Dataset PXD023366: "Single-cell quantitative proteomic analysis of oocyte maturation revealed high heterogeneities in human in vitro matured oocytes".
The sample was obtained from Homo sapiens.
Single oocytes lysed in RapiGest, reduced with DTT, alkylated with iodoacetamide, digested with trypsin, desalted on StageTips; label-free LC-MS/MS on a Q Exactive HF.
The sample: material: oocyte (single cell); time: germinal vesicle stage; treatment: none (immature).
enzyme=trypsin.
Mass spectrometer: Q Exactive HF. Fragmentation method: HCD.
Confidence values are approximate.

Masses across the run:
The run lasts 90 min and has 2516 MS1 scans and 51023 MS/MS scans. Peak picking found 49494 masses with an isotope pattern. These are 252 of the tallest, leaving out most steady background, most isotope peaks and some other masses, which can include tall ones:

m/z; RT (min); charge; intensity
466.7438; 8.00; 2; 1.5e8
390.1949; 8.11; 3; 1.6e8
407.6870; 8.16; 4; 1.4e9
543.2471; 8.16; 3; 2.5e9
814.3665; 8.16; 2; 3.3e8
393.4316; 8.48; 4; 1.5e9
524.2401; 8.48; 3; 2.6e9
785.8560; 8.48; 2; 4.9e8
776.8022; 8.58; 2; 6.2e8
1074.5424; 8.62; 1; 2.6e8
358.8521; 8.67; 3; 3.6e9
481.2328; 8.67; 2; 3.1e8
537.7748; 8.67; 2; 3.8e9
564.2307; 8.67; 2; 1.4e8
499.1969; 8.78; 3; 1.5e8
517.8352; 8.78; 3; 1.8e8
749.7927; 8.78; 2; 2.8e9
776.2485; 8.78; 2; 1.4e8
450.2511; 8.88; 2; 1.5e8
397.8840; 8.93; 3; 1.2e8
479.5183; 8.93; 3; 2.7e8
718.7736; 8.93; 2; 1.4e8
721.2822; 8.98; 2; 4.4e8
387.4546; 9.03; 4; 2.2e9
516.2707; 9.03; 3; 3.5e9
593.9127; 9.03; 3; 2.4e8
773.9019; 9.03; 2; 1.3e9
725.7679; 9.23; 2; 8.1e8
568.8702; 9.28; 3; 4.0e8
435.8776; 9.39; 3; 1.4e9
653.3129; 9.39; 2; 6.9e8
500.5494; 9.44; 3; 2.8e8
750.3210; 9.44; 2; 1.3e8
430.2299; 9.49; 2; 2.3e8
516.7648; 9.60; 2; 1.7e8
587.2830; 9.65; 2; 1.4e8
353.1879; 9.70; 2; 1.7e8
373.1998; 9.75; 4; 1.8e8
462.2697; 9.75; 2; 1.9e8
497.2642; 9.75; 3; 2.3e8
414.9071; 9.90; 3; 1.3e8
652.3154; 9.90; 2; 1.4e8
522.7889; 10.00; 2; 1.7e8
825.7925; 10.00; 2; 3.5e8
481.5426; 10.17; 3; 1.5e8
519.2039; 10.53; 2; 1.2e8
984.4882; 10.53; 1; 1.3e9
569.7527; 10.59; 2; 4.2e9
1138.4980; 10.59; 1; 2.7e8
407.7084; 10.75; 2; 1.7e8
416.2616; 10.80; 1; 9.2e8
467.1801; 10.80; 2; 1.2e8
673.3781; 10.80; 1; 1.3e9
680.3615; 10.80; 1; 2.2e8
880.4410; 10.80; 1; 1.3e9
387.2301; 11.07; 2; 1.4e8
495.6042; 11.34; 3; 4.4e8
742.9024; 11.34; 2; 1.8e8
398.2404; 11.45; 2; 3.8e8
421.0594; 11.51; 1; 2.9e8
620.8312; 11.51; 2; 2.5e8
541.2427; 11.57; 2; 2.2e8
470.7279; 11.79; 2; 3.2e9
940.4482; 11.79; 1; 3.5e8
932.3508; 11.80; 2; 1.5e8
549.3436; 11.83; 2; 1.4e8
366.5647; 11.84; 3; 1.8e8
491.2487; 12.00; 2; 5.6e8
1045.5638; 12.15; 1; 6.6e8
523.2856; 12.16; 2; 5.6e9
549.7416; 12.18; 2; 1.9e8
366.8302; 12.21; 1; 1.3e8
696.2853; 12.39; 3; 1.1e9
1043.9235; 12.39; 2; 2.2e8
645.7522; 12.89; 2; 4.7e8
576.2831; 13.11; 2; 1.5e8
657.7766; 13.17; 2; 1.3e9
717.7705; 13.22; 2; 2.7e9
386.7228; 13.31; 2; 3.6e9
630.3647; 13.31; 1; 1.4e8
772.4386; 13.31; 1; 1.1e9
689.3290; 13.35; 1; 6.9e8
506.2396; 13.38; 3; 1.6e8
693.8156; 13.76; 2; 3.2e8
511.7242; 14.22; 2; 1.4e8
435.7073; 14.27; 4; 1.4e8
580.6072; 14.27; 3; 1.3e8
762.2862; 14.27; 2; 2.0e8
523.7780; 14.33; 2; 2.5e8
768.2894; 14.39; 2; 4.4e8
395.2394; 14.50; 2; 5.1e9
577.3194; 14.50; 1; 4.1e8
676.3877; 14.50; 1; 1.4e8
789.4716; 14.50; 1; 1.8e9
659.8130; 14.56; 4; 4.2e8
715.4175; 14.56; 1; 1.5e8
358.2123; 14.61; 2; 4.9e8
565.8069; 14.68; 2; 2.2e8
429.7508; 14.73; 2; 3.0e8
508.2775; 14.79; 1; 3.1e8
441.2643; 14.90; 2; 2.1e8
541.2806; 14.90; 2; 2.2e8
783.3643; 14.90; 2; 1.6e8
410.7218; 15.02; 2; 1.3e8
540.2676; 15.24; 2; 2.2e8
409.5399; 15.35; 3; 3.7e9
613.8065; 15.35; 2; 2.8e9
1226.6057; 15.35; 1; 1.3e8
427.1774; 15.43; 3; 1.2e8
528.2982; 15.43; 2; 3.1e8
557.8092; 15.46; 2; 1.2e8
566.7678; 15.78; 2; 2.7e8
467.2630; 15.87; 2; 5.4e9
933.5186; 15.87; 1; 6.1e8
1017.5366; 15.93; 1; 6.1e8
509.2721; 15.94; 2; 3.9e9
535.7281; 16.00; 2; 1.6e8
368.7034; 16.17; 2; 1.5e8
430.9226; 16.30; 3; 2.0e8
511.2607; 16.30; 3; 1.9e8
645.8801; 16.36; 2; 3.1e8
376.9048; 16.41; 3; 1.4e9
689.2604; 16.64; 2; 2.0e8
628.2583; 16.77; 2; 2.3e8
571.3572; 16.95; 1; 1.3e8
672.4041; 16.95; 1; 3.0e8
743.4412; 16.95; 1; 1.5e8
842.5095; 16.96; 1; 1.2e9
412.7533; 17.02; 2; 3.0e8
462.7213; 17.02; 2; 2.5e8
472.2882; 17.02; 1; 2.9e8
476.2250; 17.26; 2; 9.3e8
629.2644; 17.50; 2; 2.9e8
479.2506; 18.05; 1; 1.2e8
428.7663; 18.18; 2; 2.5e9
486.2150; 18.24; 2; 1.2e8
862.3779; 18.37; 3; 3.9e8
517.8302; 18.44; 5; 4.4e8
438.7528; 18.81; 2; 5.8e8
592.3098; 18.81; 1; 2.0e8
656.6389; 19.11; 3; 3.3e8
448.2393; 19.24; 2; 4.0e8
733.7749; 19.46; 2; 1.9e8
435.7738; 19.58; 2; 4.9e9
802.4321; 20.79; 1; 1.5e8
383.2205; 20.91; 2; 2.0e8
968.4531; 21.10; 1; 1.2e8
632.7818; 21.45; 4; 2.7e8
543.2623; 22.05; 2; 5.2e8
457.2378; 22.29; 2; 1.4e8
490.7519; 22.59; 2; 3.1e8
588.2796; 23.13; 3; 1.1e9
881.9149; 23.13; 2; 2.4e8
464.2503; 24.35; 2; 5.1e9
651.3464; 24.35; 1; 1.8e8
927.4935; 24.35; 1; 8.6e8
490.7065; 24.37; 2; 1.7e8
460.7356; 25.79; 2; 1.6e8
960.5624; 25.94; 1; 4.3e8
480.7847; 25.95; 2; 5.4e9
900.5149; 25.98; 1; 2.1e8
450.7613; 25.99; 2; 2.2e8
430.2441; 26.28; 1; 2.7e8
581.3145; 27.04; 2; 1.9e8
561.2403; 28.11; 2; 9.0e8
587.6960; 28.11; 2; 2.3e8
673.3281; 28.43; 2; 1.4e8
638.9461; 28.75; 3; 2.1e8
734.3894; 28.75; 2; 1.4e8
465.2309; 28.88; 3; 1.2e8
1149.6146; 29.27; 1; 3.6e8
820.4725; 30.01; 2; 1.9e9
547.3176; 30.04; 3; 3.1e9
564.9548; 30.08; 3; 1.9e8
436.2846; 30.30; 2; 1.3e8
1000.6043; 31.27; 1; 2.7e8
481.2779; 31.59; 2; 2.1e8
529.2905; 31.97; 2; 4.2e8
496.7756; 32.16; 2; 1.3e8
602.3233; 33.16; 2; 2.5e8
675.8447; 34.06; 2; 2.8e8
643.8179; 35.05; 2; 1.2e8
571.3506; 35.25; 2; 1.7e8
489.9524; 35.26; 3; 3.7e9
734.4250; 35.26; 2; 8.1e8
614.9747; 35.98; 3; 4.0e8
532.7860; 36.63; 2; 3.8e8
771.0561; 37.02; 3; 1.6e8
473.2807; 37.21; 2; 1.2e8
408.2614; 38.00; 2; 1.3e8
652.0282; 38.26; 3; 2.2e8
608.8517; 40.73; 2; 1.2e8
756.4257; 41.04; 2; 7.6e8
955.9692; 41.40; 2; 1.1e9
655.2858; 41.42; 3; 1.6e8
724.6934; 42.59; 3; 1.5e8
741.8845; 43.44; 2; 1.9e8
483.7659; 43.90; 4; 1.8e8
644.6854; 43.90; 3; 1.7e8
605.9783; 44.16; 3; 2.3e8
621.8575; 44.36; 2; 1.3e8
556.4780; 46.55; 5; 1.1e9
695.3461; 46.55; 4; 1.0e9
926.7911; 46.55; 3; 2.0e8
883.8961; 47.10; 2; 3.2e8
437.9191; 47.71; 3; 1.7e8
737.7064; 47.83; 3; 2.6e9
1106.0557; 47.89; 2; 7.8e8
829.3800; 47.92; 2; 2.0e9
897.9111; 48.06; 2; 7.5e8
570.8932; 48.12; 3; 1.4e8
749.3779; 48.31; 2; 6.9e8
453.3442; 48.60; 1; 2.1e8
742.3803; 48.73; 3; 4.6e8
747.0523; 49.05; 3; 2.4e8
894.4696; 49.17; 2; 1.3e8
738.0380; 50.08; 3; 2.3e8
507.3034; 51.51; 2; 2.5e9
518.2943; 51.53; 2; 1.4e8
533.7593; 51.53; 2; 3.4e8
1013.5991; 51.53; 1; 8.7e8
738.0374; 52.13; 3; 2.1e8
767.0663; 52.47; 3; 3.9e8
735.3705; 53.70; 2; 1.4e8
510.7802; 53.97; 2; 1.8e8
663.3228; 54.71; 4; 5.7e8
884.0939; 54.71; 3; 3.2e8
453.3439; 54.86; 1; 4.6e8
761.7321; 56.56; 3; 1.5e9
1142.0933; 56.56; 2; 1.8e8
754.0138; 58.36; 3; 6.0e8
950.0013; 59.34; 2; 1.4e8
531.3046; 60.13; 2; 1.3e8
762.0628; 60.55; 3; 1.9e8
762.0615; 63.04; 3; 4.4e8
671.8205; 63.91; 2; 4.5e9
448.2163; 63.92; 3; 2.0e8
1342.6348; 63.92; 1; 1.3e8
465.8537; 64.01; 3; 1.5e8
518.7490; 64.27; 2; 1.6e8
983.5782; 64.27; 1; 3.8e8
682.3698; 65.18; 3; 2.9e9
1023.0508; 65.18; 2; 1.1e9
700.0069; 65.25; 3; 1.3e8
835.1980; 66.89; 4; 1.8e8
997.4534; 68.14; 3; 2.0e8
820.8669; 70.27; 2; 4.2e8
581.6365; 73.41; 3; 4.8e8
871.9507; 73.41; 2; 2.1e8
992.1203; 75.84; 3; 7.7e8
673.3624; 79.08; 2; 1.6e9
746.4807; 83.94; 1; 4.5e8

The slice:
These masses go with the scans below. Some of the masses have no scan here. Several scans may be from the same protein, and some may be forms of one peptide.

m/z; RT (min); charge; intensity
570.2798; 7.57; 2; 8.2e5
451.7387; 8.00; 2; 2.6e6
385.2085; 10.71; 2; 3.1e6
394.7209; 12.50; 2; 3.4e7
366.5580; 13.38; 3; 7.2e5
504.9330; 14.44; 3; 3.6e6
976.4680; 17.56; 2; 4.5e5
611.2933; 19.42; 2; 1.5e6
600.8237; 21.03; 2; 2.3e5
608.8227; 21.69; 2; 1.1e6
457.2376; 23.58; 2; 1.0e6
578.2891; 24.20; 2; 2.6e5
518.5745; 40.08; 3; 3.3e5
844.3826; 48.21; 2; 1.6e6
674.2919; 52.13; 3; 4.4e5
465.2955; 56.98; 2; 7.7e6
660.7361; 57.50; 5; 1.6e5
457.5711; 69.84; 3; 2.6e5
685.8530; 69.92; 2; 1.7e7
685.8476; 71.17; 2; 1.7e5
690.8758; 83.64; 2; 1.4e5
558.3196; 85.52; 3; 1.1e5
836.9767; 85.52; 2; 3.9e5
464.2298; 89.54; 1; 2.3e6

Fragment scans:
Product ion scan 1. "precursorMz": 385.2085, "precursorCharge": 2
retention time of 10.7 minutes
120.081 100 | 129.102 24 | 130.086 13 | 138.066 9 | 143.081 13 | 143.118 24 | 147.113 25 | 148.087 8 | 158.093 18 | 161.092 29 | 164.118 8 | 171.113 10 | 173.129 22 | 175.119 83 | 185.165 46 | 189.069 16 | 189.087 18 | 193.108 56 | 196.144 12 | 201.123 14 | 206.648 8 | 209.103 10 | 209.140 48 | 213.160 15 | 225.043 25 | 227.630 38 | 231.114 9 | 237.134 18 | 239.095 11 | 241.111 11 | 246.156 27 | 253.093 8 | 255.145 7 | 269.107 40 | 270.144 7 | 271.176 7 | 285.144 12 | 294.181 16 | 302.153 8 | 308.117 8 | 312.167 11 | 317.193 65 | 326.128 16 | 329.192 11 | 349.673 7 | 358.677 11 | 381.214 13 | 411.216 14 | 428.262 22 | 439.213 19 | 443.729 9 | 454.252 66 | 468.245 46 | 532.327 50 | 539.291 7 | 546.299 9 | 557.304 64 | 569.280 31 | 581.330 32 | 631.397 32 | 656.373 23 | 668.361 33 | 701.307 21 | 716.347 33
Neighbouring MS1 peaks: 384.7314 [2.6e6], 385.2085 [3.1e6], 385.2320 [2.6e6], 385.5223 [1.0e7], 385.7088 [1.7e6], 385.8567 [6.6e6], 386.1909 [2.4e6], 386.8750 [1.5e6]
Putative IDs:
- TSISSFK 99%
Protein: Plastin-1 (PLS1, Q14651) (or a close relative)
Peak assignments: 147.11 = y1 | 294.18 = y2 | 381.21 = y3 | 468.25 = y4 | 581.33 = y5 | 668.36 = y6 | 189.09 = b2 | 129.10 = y1-H2O | 130.09 = y1-NH3 | 161.09 = a2 | 120.08 = imm F
Likely co-fragmented peptide: HMGLFDHAAR (3+, m/z 385.52): 175.12 = y1 | 246.16 = y2 | 269.11 = b2 | 317.19 = y3 | 326.13 = b3 | 439.21 = b4 | 454.25 = y4 | 569.28 = y5 | 701.31 = b6 | 716.35 = y6

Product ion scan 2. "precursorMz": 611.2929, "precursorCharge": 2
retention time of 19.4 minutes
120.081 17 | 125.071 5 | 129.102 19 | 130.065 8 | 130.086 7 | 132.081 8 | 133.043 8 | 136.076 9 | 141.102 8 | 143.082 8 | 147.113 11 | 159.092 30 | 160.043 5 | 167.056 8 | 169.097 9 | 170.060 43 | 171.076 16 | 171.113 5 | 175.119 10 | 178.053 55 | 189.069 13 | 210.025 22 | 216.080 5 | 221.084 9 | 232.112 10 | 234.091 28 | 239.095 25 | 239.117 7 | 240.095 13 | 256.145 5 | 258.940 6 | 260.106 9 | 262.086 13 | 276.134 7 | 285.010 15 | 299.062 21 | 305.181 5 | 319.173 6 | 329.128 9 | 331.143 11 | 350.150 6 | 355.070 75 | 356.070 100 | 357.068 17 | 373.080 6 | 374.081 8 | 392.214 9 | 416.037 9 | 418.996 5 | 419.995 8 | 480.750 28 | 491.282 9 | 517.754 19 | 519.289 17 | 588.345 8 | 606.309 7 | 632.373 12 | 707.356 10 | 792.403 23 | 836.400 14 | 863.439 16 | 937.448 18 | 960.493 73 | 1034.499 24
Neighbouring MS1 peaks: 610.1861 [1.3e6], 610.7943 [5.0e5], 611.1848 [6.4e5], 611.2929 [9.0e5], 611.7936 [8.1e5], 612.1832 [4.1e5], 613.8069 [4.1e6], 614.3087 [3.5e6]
Putative IDs:
- C(cam)TPAC(cam)ISLGSR 99%
Protein: Heat shock 70 kDa protein 4L (HSPA4L, O95757)
Peak assignments: 175.12 = y1 | 319.17 = y3 | 519.29 = y5 | 632.37 = y6 | 792.40 = y7 | 863.44 = y8 | 960.49 = y9 | 480.75 = y9^2 | 262.09 = b2 | 133.04 = a1 | 234.09 = a2 | 331.14 = a3 | 329.13 = int PAC(cam)

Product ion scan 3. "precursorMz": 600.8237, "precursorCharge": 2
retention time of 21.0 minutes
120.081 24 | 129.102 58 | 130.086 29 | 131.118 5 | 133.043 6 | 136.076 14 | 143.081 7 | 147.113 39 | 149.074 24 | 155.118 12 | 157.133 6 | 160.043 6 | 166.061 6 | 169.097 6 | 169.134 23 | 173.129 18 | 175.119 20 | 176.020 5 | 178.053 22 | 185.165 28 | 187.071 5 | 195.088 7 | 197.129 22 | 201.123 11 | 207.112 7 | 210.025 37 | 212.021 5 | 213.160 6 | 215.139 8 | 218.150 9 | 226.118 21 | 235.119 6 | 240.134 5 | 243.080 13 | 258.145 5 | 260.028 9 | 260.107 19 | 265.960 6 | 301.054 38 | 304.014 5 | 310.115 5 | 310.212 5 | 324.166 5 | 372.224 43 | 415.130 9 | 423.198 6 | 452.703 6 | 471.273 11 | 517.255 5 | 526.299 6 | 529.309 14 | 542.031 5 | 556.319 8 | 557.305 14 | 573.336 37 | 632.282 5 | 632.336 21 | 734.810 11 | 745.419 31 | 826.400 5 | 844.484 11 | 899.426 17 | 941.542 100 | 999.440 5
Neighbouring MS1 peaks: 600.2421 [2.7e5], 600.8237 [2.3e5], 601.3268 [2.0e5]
Putative IDs:
- MQPVITEQVR 99%
Protein: Interleukin-3 receptor subunit alpha (IL3RA, P26951)
Peak assignments: 175.12 = y1 | 632.34 = y5 | 745.42 = y6 | 844.48 = y7 | 941.54 = y8 | 471.27 = y8^2 | 260.11 = b2 | 526.30 = y9-H2O^2 | 243.08 = b2-NH3 | 310.21 = int PVI

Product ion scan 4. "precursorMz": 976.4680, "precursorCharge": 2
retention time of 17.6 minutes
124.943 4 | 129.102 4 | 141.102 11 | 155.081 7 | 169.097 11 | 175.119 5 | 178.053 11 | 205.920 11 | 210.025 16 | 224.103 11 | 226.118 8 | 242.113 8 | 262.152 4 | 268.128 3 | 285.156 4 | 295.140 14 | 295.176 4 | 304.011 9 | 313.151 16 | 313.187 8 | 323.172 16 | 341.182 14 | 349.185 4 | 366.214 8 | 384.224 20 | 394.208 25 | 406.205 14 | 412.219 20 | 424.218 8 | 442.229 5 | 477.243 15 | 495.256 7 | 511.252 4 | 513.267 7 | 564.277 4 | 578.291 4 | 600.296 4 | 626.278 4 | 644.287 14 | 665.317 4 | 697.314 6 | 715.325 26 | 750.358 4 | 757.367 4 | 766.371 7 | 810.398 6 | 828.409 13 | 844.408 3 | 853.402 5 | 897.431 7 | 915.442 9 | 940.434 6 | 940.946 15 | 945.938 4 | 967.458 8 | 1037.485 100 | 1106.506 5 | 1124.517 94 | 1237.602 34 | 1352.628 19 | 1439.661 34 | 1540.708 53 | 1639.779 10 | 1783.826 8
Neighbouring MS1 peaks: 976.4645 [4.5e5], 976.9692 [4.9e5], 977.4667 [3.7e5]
Putative IDs:
- APGSVTSDISPSSTSTAGSSR 99%
Protein: Histone H1.8 (H1-8, Q8IZA3)
Peak assignments: 175.12 = y1 | 262.15 = y2 | 349.19 = y3 | 406.21 = y4 | 477.24 = y5 | 578.29 = y6 | 665.32 = y7 | 766.37 = y8 | 853.40 = y9 | 940.43 = y10 | 1037.49 = y11 | 1124.52 = y12 | 1237.60 = y13 | 1352.63 = y14 | 1439.66 = y15 | 1540.71 = y16 | 1639.78 = y17 | 1783.83 = y19 | 940.95 = y20^2 | 169.10 = b2 | 226.12 = b3 | 313.15 = b4 | 412.22 = b5 | 513.27 = b6 | 600.30 = b7 | 715.33 = b8 | 828.41 = b9 | 915.44 = b10 | 1106.51 = y12-H2O | 295.14 = b4-H2O | 394.21 = b5-H2O | 495.26 = b6-H2O | 697.31 = b8-H2O | 810.40 = b9-H2O | 897.43 = b10-H2O | 141.10 = a2 | 285.16 = a4 | 384.22 = a5 | 967.46 = parent-H2O^2 | 155.08 = int PG | 224.10 = int PGS-H2O | 242.11 = int PGS | 341.18 = int PGSV | 442.23 = int PGSVT

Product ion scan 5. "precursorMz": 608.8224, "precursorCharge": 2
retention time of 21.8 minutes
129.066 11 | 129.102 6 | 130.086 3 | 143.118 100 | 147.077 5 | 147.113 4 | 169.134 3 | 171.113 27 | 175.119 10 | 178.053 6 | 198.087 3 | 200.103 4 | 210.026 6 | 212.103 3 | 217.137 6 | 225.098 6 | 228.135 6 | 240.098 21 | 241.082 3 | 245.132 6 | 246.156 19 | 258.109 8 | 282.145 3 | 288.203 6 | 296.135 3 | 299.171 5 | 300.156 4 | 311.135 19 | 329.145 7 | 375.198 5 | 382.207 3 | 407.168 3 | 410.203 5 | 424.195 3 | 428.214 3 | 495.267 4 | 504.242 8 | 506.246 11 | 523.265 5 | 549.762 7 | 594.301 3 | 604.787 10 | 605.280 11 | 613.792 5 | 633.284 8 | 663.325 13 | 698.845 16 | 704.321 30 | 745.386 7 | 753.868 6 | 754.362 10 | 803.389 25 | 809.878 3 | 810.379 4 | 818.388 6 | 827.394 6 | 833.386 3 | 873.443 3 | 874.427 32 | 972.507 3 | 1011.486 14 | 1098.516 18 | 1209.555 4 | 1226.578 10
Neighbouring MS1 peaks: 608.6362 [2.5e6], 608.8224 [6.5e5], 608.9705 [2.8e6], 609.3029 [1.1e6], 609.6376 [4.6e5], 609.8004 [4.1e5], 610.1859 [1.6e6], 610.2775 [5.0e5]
Putative IDs:
- IMVQSASPDIR 90%
Protein: Kinesin-like protein KIF13B (KIF13B, Q9NQT8)
Peak assignments: 175.12 = y1 | 288.20 = y2 | 745.39 = y7 | 873.44 = y8 | 972.51 = y9 | 245.13 = b2 | 217.14 = a2
Likely co-fragmented peptide: GIEQAVQSHAVAEEEAR (3+, m/z 608.64): 171.11 = b2 | 246.16 = y2 | 300.16 = b3 | 375.20 = y3 | 428.21 = b4 | 504.24 = y4 | 633.28 = y5 | 704.32 = y6 | 803.39 = y7 | 874.43 = y8 | 1011.49 = y9 | 1098.52 = y10 | 1226.58 = y11

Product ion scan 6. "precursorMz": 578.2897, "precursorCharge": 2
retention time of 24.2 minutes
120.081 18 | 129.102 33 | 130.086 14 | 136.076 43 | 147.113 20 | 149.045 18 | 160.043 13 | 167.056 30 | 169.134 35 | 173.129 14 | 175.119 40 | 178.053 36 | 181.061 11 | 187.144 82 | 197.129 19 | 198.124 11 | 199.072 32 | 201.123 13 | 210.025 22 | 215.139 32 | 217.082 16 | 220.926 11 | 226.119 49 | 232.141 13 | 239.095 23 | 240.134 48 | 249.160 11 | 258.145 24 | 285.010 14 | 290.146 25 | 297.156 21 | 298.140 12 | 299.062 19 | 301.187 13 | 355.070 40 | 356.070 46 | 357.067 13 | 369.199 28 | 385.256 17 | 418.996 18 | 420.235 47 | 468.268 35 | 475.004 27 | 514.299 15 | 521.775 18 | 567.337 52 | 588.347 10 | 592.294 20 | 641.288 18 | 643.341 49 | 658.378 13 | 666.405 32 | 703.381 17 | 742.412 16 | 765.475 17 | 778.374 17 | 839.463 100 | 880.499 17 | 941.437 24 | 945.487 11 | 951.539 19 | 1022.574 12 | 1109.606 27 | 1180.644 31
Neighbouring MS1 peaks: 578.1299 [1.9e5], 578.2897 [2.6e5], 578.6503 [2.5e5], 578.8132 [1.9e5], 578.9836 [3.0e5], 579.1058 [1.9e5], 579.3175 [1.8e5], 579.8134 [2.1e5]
Putative IDs:
- TIYWTDAASK 90%
Protein: Very low-density lipoprotein receptor (VLDLR, P98155)
Peak assignments: 147.11 = y1 | 592.29 = y6 | 778.37 = y7 | 941.44 = y8 | 215.14 = b2 | 129.10 = y1-H2O | 130.09 = y1-NH3 | 197.13 = b2-H2O | 187.14 = a2 | 136.08 = imm Y

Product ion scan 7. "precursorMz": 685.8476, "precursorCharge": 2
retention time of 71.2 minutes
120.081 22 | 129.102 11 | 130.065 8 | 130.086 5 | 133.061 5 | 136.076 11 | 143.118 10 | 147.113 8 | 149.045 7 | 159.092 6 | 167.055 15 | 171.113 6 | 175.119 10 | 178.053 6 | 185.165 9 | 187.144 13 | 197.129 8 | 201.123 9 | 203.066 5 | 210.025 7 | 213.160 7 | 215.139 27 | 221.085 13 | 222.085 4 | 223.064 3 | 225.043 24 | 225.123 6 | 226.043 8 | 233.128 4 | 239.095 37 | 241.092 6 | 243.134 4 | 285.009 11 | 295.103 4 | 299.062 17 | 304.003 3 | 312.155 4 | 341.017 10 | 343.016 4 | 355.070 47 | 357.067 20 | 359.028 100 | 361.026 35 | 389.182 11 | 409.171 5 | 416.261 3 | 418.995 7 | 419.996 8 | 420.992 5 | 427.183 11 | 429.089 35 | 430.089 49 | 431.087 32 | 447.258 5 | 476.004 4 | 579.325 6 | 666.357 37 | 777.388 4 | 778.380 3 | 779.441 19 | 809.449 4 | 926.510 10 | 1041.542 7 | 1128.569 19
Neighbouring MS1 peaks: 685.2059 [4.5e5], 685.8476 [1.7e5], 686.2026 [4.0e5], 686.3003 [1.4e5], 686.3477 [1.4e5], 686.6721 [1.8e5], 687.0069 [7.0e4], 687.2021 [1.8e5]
Putative IDs:
- ELSDFISYLQR 90%
Protein: Protein disulfide-isomerase A3 (PDIA3, P30101)
Peak assignments: 175.12 = y1 | 416.26 = y3 | 579.33 = y4 | 666.36 = y5 | 779.44 = y6 | 926.51 = y7 | 1041.54 = y8 | 1128.57 = y9 | 243.13 = b2 | 225.12 = b2-H2O | 312.16 = b3-H2O | 427.18 = b4-H2O | 215.14 = a2 | 120.08 = imm F | 136.08 = imm Y

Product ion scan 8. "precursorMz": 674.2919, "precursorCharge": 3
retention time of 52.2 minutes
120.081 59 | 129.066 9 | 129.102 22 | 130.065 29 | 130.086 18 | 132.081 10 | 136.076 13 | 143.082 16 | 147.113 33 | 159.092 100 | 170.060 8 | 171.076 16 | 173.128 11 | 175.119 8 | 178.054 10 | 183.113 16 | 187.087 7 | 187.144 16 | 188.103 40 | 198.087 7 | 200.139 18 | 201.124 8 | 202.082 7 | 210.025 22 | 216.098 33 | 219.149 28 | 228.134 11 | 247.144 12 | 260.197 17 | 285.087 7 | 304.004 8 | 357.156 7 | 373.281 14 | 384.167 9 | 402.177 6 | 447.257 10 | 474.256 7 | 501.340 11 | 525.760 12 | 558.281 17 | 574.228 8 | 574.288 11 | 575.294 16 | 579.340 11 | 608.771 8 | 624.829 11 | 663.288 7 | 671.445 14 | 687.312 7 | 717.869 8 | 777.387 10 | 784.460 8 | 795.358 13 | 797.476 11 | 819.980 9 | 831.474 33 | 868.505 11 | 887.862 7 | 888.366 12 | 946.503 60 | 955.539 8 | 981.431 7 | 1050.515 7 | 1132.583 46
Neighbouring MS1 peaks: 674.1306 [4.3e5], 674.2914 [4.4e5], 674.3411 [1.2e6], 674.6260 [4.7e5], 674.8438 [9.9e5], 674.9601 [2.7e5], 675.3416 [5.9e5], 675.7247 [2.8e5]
Putative IDs:
- VFAYDHC(cam)FWSMDESVK 90%
Protein: Kinesin-like protein KIF13B (KIF13B, Q9NQT8)
Peak assignments: 147.11 = y1 | 795.36 = y7 | 981.43 = y8 | 887.86 = y14^2 | 247.14 = b2 | 129.10 = y1-H2O | 130.09 = y1-NH3 | 219.15 = a2 | 120.08 = imm F | 136.08 = imm Y | 159.09 = imm W | 888.37 = y14^2 13C
Likely co-fragmented peptide: NTWDC(cam)GLQILK (2+, m/z 674.34): 216.10 = b2 | 260.20 = y2 | 373.28 = y3 | 402.18 = b3 | 501.34 = y4 | 671.45 = y6 | 831.47 = y7 | 946.50 = y8 | 1132.58 = y9

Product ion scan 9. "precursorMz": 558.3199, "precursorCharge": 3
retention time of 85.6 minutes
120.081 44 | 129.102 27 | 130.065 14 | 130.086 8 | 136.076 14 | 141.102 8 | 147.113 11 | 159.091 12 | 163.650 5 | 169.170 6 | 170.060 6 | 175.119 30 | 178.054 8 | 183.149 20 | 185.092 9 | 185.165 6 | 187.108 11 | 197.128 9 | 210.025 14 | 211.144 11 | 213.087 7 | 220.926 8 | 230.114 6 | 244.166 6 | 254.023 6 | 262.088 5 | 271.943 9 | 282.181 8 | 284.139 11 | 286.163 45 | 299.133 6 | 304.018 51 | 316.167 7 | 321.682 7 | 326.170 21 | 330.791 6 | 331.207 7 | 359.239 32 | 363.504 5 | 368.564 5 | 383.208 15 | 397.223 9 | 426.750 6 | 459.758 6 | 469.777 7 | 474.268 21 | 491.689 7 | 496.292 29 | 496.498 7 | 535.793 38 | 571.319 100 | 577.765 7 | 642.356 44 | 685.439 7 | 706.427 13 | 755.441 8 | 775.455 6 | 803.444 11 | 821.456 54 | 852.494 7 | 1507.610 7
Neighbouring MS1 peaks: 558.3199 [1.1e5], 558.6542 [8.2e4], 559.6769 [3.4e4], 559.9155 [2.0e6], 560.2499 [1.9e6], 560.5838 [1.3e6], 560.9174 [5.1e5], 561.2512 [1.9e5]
Putative IDs:
- VPWIPLDPLAPDLAR 99%
Protein: Bifunctional peptidase and (3S)-lysyl hydroxylase JMJD7 (JMJD7, P0C870)
Peak assignments: 175.12 = y1 | 359.24 = y3 | 474.27 = y4 | 571.32 = y5 | 286.16 = y5^2 | 642.36 = y6 | 321.68 = y6^2 | 755.44 = y7 | 852.49 = y8 | 426.75 = y8^2 | 197.13 = b2 | 383.21 = b3 | 496.29 = b4 | 706.43 = b6 | 821.46 = b7 | 803.44 = b7-H2O | 183.15 = int IP-CO | 185.09 = int DP-CO | 211.14 = int IP | 213.09 = int DP | 282.18 = int PLA | 284.14 = int PW | 326.17 = int PLD | 397.22 = int PWI | 159.09 = imm W

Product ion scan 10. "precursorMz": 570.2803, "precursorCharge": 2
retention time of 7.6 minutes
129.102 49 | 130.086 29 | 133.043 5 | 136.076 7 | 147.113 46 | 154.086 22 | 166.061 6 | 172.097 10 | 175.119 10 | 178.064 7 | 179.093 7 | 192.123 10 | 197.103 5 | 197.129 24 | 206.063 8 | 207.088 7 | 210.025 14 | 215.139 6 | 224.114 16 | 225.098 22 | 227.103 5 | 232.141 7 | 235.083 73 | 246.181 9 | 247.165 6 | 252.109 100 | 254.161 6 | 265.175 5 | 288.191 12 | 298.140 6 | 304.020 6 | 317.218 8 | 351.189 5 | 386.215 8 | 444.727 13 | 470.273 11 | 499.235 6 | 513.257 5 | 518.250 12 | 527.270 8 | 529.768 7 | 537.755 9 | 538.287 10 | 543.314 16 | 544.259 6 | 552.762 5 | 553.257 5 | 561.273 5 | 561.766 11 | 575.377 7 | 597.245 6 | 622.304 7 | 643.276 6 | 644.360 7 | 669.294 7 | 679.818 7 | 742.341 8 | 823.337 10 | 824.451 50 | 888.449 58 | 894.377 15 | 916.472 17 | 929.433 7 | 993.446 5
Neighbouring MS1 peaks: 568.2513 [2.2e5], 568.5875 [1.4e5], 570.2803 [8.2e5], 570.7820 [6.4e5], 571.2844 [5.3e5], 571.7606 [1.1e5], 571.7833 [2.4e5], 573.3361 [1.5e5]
Putative IDs:
- NHPM(ox)TPEAVK 99%
Protein: Peroxisomal multifunctional enzyme type 2 (HSD17B4, P51659)
Peak assignments: 147.11 = y1 | 246.18 = y2 | 317.22 = y3 | 543.31 = y5 | 644.36 = y6 | 888.45 = y8 | 444.73 = y8^2 | 513.26 = y9^2 | 252.11 = b2 | 597.25 = b5 | 823.34 = b7 | 894.38 = b8 | 993.45 = b9 | 129.10 = y1-H2O | 130.09 = y1-NH3 | 824.45 = y8-CH4SO | 235.08 = b2-NH3 | 224.11 = a2 | 561.27 = parent-H2O^2 | 561.77 = parent-NH3^2 | 227.10 = int PE | 298.14 = int PEA | 643.28 = int PM(ox)TPEA

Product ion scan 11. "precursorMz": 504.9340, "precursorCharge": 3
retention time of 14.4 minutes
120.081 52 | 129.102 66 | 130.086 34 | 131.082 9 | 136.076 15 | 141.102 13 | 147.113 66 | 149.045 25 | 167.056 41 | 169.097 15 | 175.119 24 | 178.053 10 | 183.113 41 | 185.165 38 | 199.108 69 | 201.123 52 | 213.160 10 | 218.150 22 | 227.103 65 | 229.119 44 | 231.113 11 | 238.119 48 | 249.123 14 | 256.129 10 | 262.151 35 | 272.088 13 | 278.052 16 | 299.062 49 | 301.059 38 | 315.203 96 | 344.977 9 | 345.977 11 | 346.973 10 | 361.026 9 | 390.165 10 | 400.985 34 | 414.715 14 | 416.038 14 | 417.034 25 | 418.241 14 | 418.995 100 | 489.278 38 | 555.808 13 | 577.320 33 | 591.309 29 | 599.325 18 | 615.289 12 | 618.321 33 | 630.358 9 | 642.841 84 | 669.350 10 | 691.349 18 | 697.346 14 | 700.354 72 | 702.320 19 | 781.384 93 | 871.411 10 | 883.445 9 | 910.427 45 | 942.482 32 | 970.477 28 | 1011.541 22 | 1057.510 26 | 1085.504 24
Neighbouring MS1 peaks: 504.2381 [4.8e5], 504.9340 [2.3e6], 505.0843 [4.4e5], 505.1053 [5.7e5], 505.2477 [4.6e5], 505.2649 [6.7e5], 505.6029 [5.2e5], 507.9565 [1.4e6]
Putative IDs:
- LDSSVPRPSC(cam)VPAK 99%
Protein: Growth/differentiation factor 9 (GDF9, O60383)
Peak assignments: 147.11 = y1 | 218.15 = y2 | 315.20 = y3 | 1011.54 = y9 | 555.81 = y10^2 | 599.33 = y11^2 | 642.84 = y12^2 | 700.35 = y13^2 | 229.12 = b2 | 129.10 = y1-H2O | 130.09 = y1-NH3 | 691.35 = y13-H2O^2 | 201.12 = a2 | 697.35 = int PRPSC(cam)V

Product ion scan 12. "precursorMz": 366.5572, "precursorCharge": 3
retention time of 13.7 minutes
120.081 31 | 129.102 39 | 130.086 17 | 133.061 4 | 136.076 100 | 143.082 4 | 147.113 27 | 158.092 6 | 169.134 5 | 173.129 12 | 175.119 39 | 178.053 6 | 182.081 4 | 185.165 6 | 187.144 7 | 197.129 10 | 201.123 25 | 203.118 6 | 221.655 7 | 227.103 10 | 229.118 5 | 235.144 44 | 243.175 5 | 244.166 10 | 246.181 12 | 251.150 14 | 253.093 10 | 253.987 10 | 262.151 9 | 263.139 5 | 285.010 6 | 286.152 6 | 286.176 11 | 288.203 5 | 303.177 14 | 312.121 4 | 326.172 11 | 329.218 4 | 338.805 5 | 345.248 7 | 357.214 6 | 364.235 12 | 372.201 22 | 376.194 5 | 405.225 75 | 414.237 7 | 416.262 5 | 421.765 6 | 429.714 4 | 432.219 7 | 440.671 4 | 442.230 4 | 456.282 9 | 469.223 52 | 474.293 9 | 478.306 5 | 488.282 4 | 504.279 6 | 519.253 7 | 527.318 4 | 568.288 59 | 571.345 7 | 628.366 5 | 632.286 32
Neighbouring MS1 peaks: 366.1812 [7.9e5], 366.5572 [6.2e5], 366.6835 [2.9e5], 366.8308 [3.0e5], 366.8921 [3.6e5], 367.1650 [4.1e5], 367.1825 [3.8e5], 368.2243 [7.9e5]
Putative IDs:
- LKDIGPEVVK 90%
Protein: Peroxisomal multifunctional enzyme type 2 (HSD17B4, P51659)
Peak assignments: 147.11 = y1 | 246.18 = y2 | 345.25 = y3 | 173.13 = y3^2 | 474.29 = y4 | 571.35 = y5 | 286.18 = y5^2 | 628.37 = y6 | 357.21 = b3 | 527.32 = b5 | 129.10 = y1-H2O | 130.09 = y1-NH3 | 456.28 = y4-H2O | 329.22 = a3

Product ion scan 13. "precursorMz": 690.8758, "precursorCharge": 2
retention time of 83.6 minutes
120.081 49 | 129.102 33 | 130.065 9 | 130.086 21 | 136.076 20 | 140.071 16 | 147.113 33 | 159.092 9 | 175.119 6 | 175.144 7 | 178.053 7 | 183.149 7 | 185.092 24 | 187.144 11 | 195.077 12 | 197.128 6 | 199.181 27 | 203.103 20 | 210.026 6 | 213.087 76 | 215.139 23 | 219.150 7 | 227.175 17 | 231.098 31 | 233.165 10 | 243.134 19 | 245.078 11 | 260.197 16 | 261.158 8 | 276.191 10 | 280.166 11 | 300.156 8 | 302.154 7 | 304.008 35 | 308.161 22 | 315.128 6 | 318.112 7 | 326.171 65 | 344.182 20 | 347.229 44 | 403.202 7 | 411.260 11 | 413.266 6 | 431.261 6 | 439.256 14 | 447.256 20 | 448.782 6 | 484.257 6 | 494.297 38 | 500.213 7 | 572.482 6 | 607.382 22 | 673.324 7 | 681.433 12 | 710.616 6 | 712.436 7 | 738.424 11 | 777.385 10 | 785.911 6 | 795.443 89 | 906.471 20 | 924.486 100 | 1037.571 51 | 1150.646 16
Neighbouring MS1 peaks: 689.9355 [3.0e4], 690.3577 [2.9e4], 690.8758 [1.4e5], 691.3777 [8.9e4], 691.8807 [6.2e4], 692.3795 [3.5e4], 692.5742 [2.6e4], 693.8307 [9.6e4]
Putative IDs:
- ETLLEGMLFSLK 99%
Protein: Low density lipoprotein receptor adapter protein 1 (LDLRAP1, Q5SW96)
Peak assignments: 147.11 = y1 | 260.20 = y2 | 347.23 = y3 | 494.30 = y4 | 607.38 = y5 | 738.42 = y6 | 795.44 = y7 | 924.49 = y8 | 1037.57 = y9 | 1150.65 = y10 | 231.10 = b2 | 344.18 = b3 | 129.10 = y1-H2O | 130.09 = y1-NH3 | 906.47 = y8-H2O | 213.09 = b2-H2O | 326.17 = b3-H2O | 439.26 = b4-H2O | 203.10 = a2 | 187.14 = int TL-CO | 197.13 = int TL-H2O | 199.18 = int LL-CO | 215.14 = int TL | 227.18 = int LL | 233.17 = int LF-CO | 243.13 = int LE | 261.16 = int LF | 300.16 = int LEG | 302.15 = int GML | 318.11 = int EGM | 120.08 = imm F

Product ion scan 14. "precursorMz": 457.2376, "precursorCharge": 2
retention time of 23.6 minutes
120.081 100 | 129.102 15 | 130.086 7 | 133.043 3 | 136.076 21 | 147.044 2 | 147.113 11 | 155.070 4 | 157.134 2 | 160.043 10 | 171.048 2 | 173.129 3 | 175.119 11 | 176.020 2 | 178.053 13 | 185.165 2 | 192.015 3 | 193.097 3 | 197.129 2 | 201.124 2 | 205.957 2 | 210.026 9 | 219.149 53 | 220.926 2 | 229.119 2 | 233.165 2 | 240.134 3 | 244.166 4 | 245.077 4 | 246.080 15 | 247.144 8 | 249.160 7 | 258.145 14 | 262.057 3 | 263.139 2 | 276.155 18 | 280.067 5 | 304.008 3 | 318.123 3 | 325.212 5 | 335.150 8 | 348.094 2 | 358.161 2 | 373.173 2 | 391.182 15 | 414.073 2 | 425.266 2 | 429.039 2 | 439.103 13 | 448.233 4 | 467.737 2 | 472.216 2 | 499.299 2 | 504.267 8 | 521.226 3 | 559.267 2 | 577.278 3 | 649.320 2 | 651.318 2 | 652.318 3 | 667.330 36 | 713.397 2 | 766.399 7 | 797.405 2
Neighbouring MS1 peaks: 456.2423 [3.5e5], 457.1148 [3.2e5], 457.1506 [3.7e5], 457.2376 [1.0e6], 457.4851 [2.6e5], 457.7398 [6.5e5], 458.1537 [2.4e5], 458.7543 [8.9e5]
Putative IDs:
- FVYLDEK 99%
Protein: T-cell leukemia/lymphoma protein 1A (TCL1A, P56279)
Peak assignments: 147.11 = y1 | 276.16 = y2 | 391.18 = y3 | 504.27 = y4 | 667.33 = y5 | 766.40 = y6 | 247.14 = b2 | 129.10 = y1-H2O | 130.09 = y1-NH3 | 258.15 = y2-H2O | 373.17 = y3-H2O | 649.32 = y5-H2O | 219.15 = a2 | 448.23 = parent-H2O^2 | 201.12 = int LD-CO | 229.12 = int LD | 245.08 = int DE | 263.14 = int VY | 358.16 = int LDE | 521.23 = int YLDE | 120.08 = imm F | 136.08 = imm Y

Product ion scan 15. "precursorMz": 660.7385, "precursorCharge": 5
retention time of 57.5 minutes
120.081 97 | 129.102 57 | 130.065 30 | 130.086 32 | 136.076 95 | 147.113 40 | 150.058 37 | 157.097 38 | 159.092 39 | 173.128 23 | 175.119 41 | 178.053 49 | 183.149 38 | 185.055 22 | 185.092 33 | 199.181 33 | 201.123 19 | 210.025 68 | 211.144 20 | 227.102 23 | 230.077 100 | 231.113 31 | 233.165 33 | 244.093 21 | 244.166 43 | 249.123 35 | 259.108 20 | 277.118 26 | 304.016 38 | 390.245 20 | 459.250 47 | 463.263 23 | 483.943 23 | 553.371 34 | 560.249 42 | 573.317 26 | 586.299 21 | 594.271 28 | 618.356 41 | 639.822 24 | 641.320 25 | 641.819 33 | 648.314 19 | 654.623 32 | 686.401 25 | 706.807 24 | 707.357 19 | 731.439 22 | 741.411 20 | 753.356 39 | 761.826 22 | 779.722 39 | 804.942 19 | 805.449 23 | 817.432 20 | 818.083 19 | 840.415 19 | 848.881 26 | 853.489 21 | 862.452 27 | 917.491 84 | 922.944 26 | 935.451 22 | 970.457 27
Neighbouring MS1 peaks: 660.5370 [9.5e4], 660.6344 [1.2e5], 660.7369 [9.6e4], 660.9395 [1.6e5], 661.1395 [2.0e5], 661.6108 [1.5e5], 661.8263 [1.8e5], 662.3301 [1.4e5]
Putative IDs:
- C(pyrocam)KPPLSSPILELHSEDTLQMDGHILDSKR 35%
Protein: Leucine carboxyl methyltransferase 1 (LCMT1, Q9UIC8), if the peptide is right
Peak assignments: 175.12 = y1 | 390.25 = y3 | 618.36 = y5 | 731.44 = y6 | 463.26 = y8^2 | 586.30 = y10^2 | 922.94 = y16^2 | 779.72 = y20^3 | 753.36 = b7 | 641.32 = y11-H2O^2 | 641.82 = y11-NH3^2 | 648.31 = b6-H2O | 935.45 = b17-H2O^2

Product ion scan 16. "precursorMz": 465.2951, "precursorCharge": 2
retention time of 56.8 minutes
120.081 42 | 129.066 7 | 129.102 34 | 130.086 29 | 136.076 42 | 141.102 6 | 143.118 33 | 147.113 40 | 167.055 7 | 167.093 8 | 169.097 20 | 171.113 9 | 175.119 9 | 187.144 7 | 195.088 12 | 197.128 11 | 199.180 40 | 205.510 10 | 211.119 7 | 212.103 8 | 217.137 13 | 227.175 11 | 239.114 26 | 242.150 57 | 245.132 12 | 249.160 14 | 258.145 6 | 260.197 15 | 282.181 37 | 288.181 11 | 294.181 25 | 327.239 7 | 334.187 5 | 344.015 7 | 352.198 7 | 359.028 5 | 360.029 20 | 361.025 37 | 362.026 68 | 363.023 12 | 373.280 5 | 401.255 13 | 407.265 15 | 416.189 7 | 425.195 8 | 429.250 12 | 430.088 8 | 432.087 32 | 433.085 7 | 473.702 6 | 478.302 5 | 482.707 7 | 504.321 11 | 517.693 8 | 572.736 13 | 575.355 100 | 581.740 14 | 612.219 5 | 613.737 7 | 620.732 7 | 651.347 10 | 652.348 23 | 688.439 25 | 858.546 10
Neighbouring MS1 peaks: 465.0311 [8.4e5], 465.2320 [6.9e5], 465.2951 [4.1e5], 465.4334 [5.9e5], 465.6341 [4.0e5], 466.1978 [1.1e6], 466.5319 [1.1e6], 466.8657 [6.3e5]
Putative IDs:
- AGLLPALFK 99%
Protein: Growth/differentiation factor 9 (GDF9, O60383)
Peak assignments: 147.11 = y1 | 294.18 = y2 | 407.27 = y3 | 478.30 = y4 | 575.36 = y5 | 288.18 = y5^2 | 688.44 = y6 | 858.55 = y8 | 129.07 = b2 | 242.15 = b3 | 129.10 = y1-H2O | 130.09 = y1-NH3 | 282.18 = int LPA | 429.25 = int PALF | 120.08 = imm F

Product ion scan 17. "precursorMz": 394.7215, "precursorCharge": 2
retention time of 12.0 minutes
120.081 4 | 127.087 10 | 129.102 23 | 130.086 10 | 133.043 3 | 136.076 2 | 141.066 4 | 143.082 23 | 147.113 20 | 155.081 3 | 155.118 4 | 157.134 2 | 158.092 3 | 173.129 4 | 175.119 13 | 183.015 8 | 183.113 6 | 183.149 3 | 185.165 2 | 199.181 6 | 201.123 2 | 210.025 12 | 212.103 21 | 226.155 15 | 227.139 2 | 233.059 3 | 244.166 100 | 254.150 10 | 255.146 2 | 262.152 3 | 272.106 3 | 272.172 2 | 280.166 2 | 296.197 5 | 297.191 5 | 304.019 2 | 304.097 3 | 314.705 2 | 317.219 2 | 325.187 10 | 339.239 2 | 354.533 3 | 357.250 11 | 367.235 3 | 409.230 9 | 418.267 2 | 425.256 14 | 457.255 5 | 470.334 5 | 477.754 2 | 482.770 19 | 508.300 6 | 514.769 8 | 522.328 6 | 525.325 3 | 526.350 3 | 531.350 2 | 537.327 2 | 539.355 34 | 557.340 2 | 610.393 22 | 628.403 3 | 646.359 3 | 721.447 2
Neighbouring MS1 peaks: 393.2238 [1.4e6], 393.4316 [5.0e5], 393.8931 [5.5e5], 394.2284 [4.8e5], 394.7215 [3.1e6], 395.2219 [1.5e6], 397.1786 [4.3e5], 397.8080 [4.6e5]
Putative IDs: none found

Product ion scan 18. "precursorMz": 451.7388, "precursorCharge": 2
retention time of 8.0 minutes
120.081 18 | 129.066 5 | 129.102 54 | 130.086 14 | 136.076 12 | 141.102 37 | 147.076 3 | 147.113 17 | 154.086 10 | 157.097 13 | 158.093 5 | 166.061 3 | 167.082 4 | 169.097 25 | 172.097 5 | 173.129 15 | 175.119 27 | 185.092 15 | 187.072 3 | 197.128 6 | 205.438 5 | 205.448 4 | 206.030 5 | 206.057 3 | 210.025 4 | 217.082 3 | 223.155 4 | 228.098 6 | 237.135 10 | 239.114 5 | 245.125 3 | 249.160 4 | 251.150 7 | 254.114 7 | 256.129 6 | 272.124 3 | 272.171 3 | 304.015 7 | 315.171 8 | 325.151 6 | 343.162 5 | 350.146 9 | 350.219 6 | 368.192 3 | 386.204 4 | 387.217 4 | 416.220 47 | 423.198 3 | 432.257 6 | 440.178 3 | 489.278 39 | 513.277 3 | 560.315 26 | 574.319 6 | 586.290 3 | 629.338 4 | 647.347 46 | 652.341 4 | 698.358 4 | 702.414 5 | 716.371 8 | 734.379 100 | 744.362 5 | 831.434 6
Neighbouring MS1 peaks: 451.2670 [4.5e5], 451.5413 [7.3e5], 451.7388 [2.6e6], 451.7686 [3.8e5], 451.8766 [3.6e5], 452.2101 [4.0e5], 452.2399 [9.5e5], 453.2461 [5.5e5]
Putative IDs:
- APSSAGGLSR 99%
Protein: Histone H1.8 (H1-8, Q8IZA3)
Peak assignments: 175.12 = y1 | 432.26 = y4 | 489.28 = y5 | 560.32 = y6 | 647.35 = y7 | 734.38 = y8 | 831.43 = y9 | 416.22 = y9^2 | 169.10 = b2 | 256.13 = b3 | 343.16 = b4 | 158.09 = y1-NH3 | 245.13 = y2-NH3 | 629.34 = y7-H2O | 315.17 = y7-H2O^2 | 716.37 = y8-H2O | 325.15 = b4-H2O | 141.10 = a2 | 129.07 = int AG | 157.10 = int PS-CO | 167.08 = int PS-H2O | 185.09 = int PS | 254.11 = int PSS-H2O | 272.12 = int PSS

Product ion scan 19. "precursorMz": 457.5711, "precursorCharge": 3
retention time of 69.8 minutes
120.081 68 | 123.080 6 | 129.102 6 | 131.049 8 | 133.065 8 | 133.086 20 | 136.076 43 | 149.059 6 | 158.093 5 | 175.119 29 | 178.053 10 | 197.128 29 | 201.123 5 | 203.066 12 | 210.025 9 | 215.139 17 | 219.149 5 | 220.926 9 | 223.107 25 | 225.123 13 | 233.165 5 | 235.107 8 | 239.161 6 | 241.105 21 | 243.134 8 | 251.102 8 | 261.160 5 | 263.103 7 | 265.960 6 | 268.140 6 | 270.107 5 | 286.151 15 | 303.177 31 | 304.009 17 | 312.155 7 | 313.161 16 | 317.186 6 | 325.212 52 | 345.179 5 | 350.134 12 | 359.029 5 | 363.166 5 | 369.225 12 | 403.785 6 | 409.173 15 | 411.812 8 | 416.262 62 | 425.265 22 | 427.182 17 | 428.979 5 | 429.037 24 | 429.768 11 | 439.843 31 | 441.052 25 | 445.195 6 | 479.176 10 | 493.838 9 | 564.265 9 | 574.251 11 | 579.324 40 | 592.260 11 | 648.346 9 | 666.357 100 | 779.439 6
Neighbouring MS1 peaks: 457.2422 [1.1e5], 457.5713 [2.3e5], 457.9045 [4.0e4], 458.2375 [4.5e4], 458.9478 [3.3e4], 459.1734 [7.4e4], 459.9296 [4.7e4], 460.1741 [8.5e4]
The same neutral mass as scan 7, at another charge. The peaks in common include that scan's b2, y1, y3, y4, y5 and y6.
Putative IDs:
- ELSDFISYLQR 99%
Protein: Protein disulfide-isomerase A3 (PDIA3, P30101)
Peak assignments: 175.12 = y1 | 303.18 = y2 | 416.26 = y3 | 579.32 = y4 | 666.36 = y5 | 779.44 = y6 | 243.13 = b2 | 445.20 = b4 | 592.26 = b5 | 158.09 = y1-NH3 | 286.15 = y2-NH3 | 648.35 = y5-H2O | 225.12 = b2-H2O | 312.16 = b3-H2O | 427.18 = b4-H2O | 574.25 = b5-H2O | 215.14 = a2 | 564.27 = a5 | 201.12 = int LS | 203.07 = int SD | 223.11 = int SY-CO | 233.17 = int FI-CO | 235.11 = int DF-CO | 251.10 = int SY | 261.16 = int FI | 263.10 = int DF | 350.13 = int SDF | 120.08 = imm F | 136.08 = imm Y

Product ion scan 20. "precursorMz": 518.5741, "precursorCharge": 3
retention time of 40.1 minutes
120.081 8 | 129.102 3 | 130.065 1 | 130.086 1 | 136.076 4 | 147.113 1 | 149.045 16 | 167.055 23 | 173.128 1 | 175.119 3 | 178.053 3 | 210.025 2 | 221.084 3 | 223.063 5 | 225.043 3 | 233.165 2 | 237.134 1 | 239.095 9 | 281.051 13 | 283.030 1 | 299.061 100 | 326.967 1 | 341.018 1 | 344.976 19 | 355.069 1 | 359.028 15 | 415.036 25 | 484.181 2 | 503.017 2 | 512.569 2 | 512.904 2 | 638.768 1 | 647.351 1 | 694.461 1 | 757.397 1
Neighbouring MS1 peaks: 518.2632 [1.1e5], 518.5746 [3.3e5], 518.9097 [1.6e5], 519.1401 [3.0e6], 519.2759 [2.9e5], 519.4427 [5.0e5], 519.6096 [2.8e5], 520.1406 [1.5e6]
Putative IDs: no confident match

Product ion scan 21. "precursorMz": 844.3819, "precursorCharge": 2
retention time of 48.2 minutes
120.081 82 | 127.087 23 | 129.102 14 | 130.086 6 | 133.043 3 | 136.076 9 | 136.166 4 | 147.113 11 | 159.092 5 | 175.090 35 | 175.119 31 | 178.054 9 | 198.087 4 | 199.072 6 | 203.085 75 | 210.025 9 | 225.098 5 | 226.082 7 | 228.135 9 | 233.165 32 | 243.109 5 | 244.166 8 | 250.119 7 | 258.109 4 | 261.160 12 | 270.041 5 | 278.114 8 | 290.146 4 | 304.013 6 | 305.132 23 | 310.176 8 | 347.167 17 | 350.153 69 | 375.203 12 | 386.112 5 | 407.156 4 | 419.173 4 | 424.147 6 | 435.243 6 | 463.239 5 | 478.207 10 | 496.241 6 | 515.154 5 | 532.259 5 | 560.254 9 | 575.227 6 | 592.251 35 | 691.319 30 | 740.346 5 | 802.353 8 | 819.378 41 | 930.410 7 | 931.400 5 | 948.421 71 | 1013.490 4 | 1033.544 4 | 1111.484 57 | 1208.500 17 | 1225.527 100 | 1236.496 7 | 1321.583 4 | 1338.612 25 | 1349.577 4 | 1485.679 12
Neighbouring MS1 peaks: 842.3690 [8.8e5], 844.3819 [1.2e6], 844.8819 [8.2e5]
Putative IDs:
- AMFINYEQVNMGDR 99%
Protein: Leucine carboxyl methyltransferase 1 (LCMT1, Q9UIC8)
Peak assignments: 175.12 = y1 | 290.15 = y2 | 347.17 = y3 | 478.21 = y4 | 592.25 = y5 | 691.32 = y6 | 819.38 = y7 | 948.42 = y8 | 1111.48 = y9 | 1225.53 = y10 | 1338.61 = y11 | 1485.68 = y12 | 203.09 = b2 | 350.15 = b3 | 463.24 = b4 | 740.35 = b6 | 575.23 = y5-NH3 | 802.35 = y7-NH3 | 930.41 = y8-H2O | 931.40 = y8-NH3 | 1208.50 = y10-NH3 | 1321.58 = y11-NH3 | 560.25 = b5-NH3 | 175.09 = a2 | 435.24 = a4 | 228.14 = int IN | 233.17 = int FI-CO | 250.12 = int NY-CO | 258.11 = int EQ | 261.16 = int FI | 278.11 = int NY | 375.20 = int FIN | 407.16 = int NYE | 120.08 = imm F | 136.08 = imm Y

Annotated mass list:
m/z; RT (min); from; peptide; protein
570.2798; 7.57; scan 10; NHPM(ox)TPEAVK; HSD17B4
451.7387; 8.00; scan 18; APSSAGGLSR; H1-8
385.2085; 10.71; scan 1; TSISSFK; PLS1 (or a close relative)
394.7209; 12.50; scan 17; unknown; -
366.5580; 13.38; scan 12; LKDIGPEVVK; HSD17B4
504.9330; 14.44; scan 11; LDSSVPRPSC(cam)VPAK; GDF9
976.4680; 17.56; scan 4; APGSVTSDISPSSTSTAGSSR; H1-8
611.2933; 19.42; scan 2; C(cam)TPAC(cam)ISLGSR; HSPA4L
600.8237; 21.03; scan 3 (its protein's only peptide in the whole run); MQPVITEQVR; IL3RA (rests on one peptide)
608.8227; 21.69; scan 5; IMVQSASPDIR; KIF13B
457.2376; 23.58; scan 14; FVYLDEK; TCL1A
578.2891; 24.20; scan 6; TIYWTDAASK; VLDLR
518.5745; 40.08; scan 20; unknown; -
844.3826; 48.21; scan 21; AMFINYEQVNMGDR; LCMT1
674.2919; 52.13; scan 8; VFAYDHC(cam)FWSMDESVK; KIF13B
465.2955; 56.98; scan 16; AGLLPALFK; GDF9
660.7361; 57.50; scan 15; C(pyrocam)KPPLSSPILELHSEDTLQMDGHILDSKR (only a guess); LCMT1, if the peptide is right
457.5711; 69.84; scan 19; ELSDFISYLQR; PDIA3
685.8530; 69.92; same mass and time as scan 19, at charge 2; ELSDFISYLQR; PDIA3
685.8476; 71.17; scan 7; ELSDFISYLQR; PDIA3
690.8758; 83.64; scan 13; ETLLEGMLFSLK; LDLRAP1
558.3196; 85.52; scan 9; VPWIPLDPLAPDLAR; JMJD7
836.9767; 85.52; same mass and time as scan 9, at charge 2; VPWIPLDPLAPDLAR; JMJD7
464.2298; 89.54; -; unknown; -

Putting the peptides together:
- Scans 4 and 18: 2 peptides of Histone H1.8 (H1-8, Q8IZA3). These scans cover residues 2-22 and 227-236 of its 346 residues.
- Scans 5 and 8: 2 peptides of Kinesin-like protein KIF13B (KIF13B, Q9NQT8). These scans cover residues 55-70 and 1491-1501 of its 1826 residues.
- Scans 10 and 12: 2 peptides of Peroxisomal multifunctional enzyme type 2 (HSD17B4, P51659). These scans cover residues 261-270 and 635-644 of its 736 residues.
- Scans 11 and 16: 2 peptides of Growth/differentiation factor 9 (GDF9, O60383). These scans cover residues 59-67 and 410-423 of its 454 residues.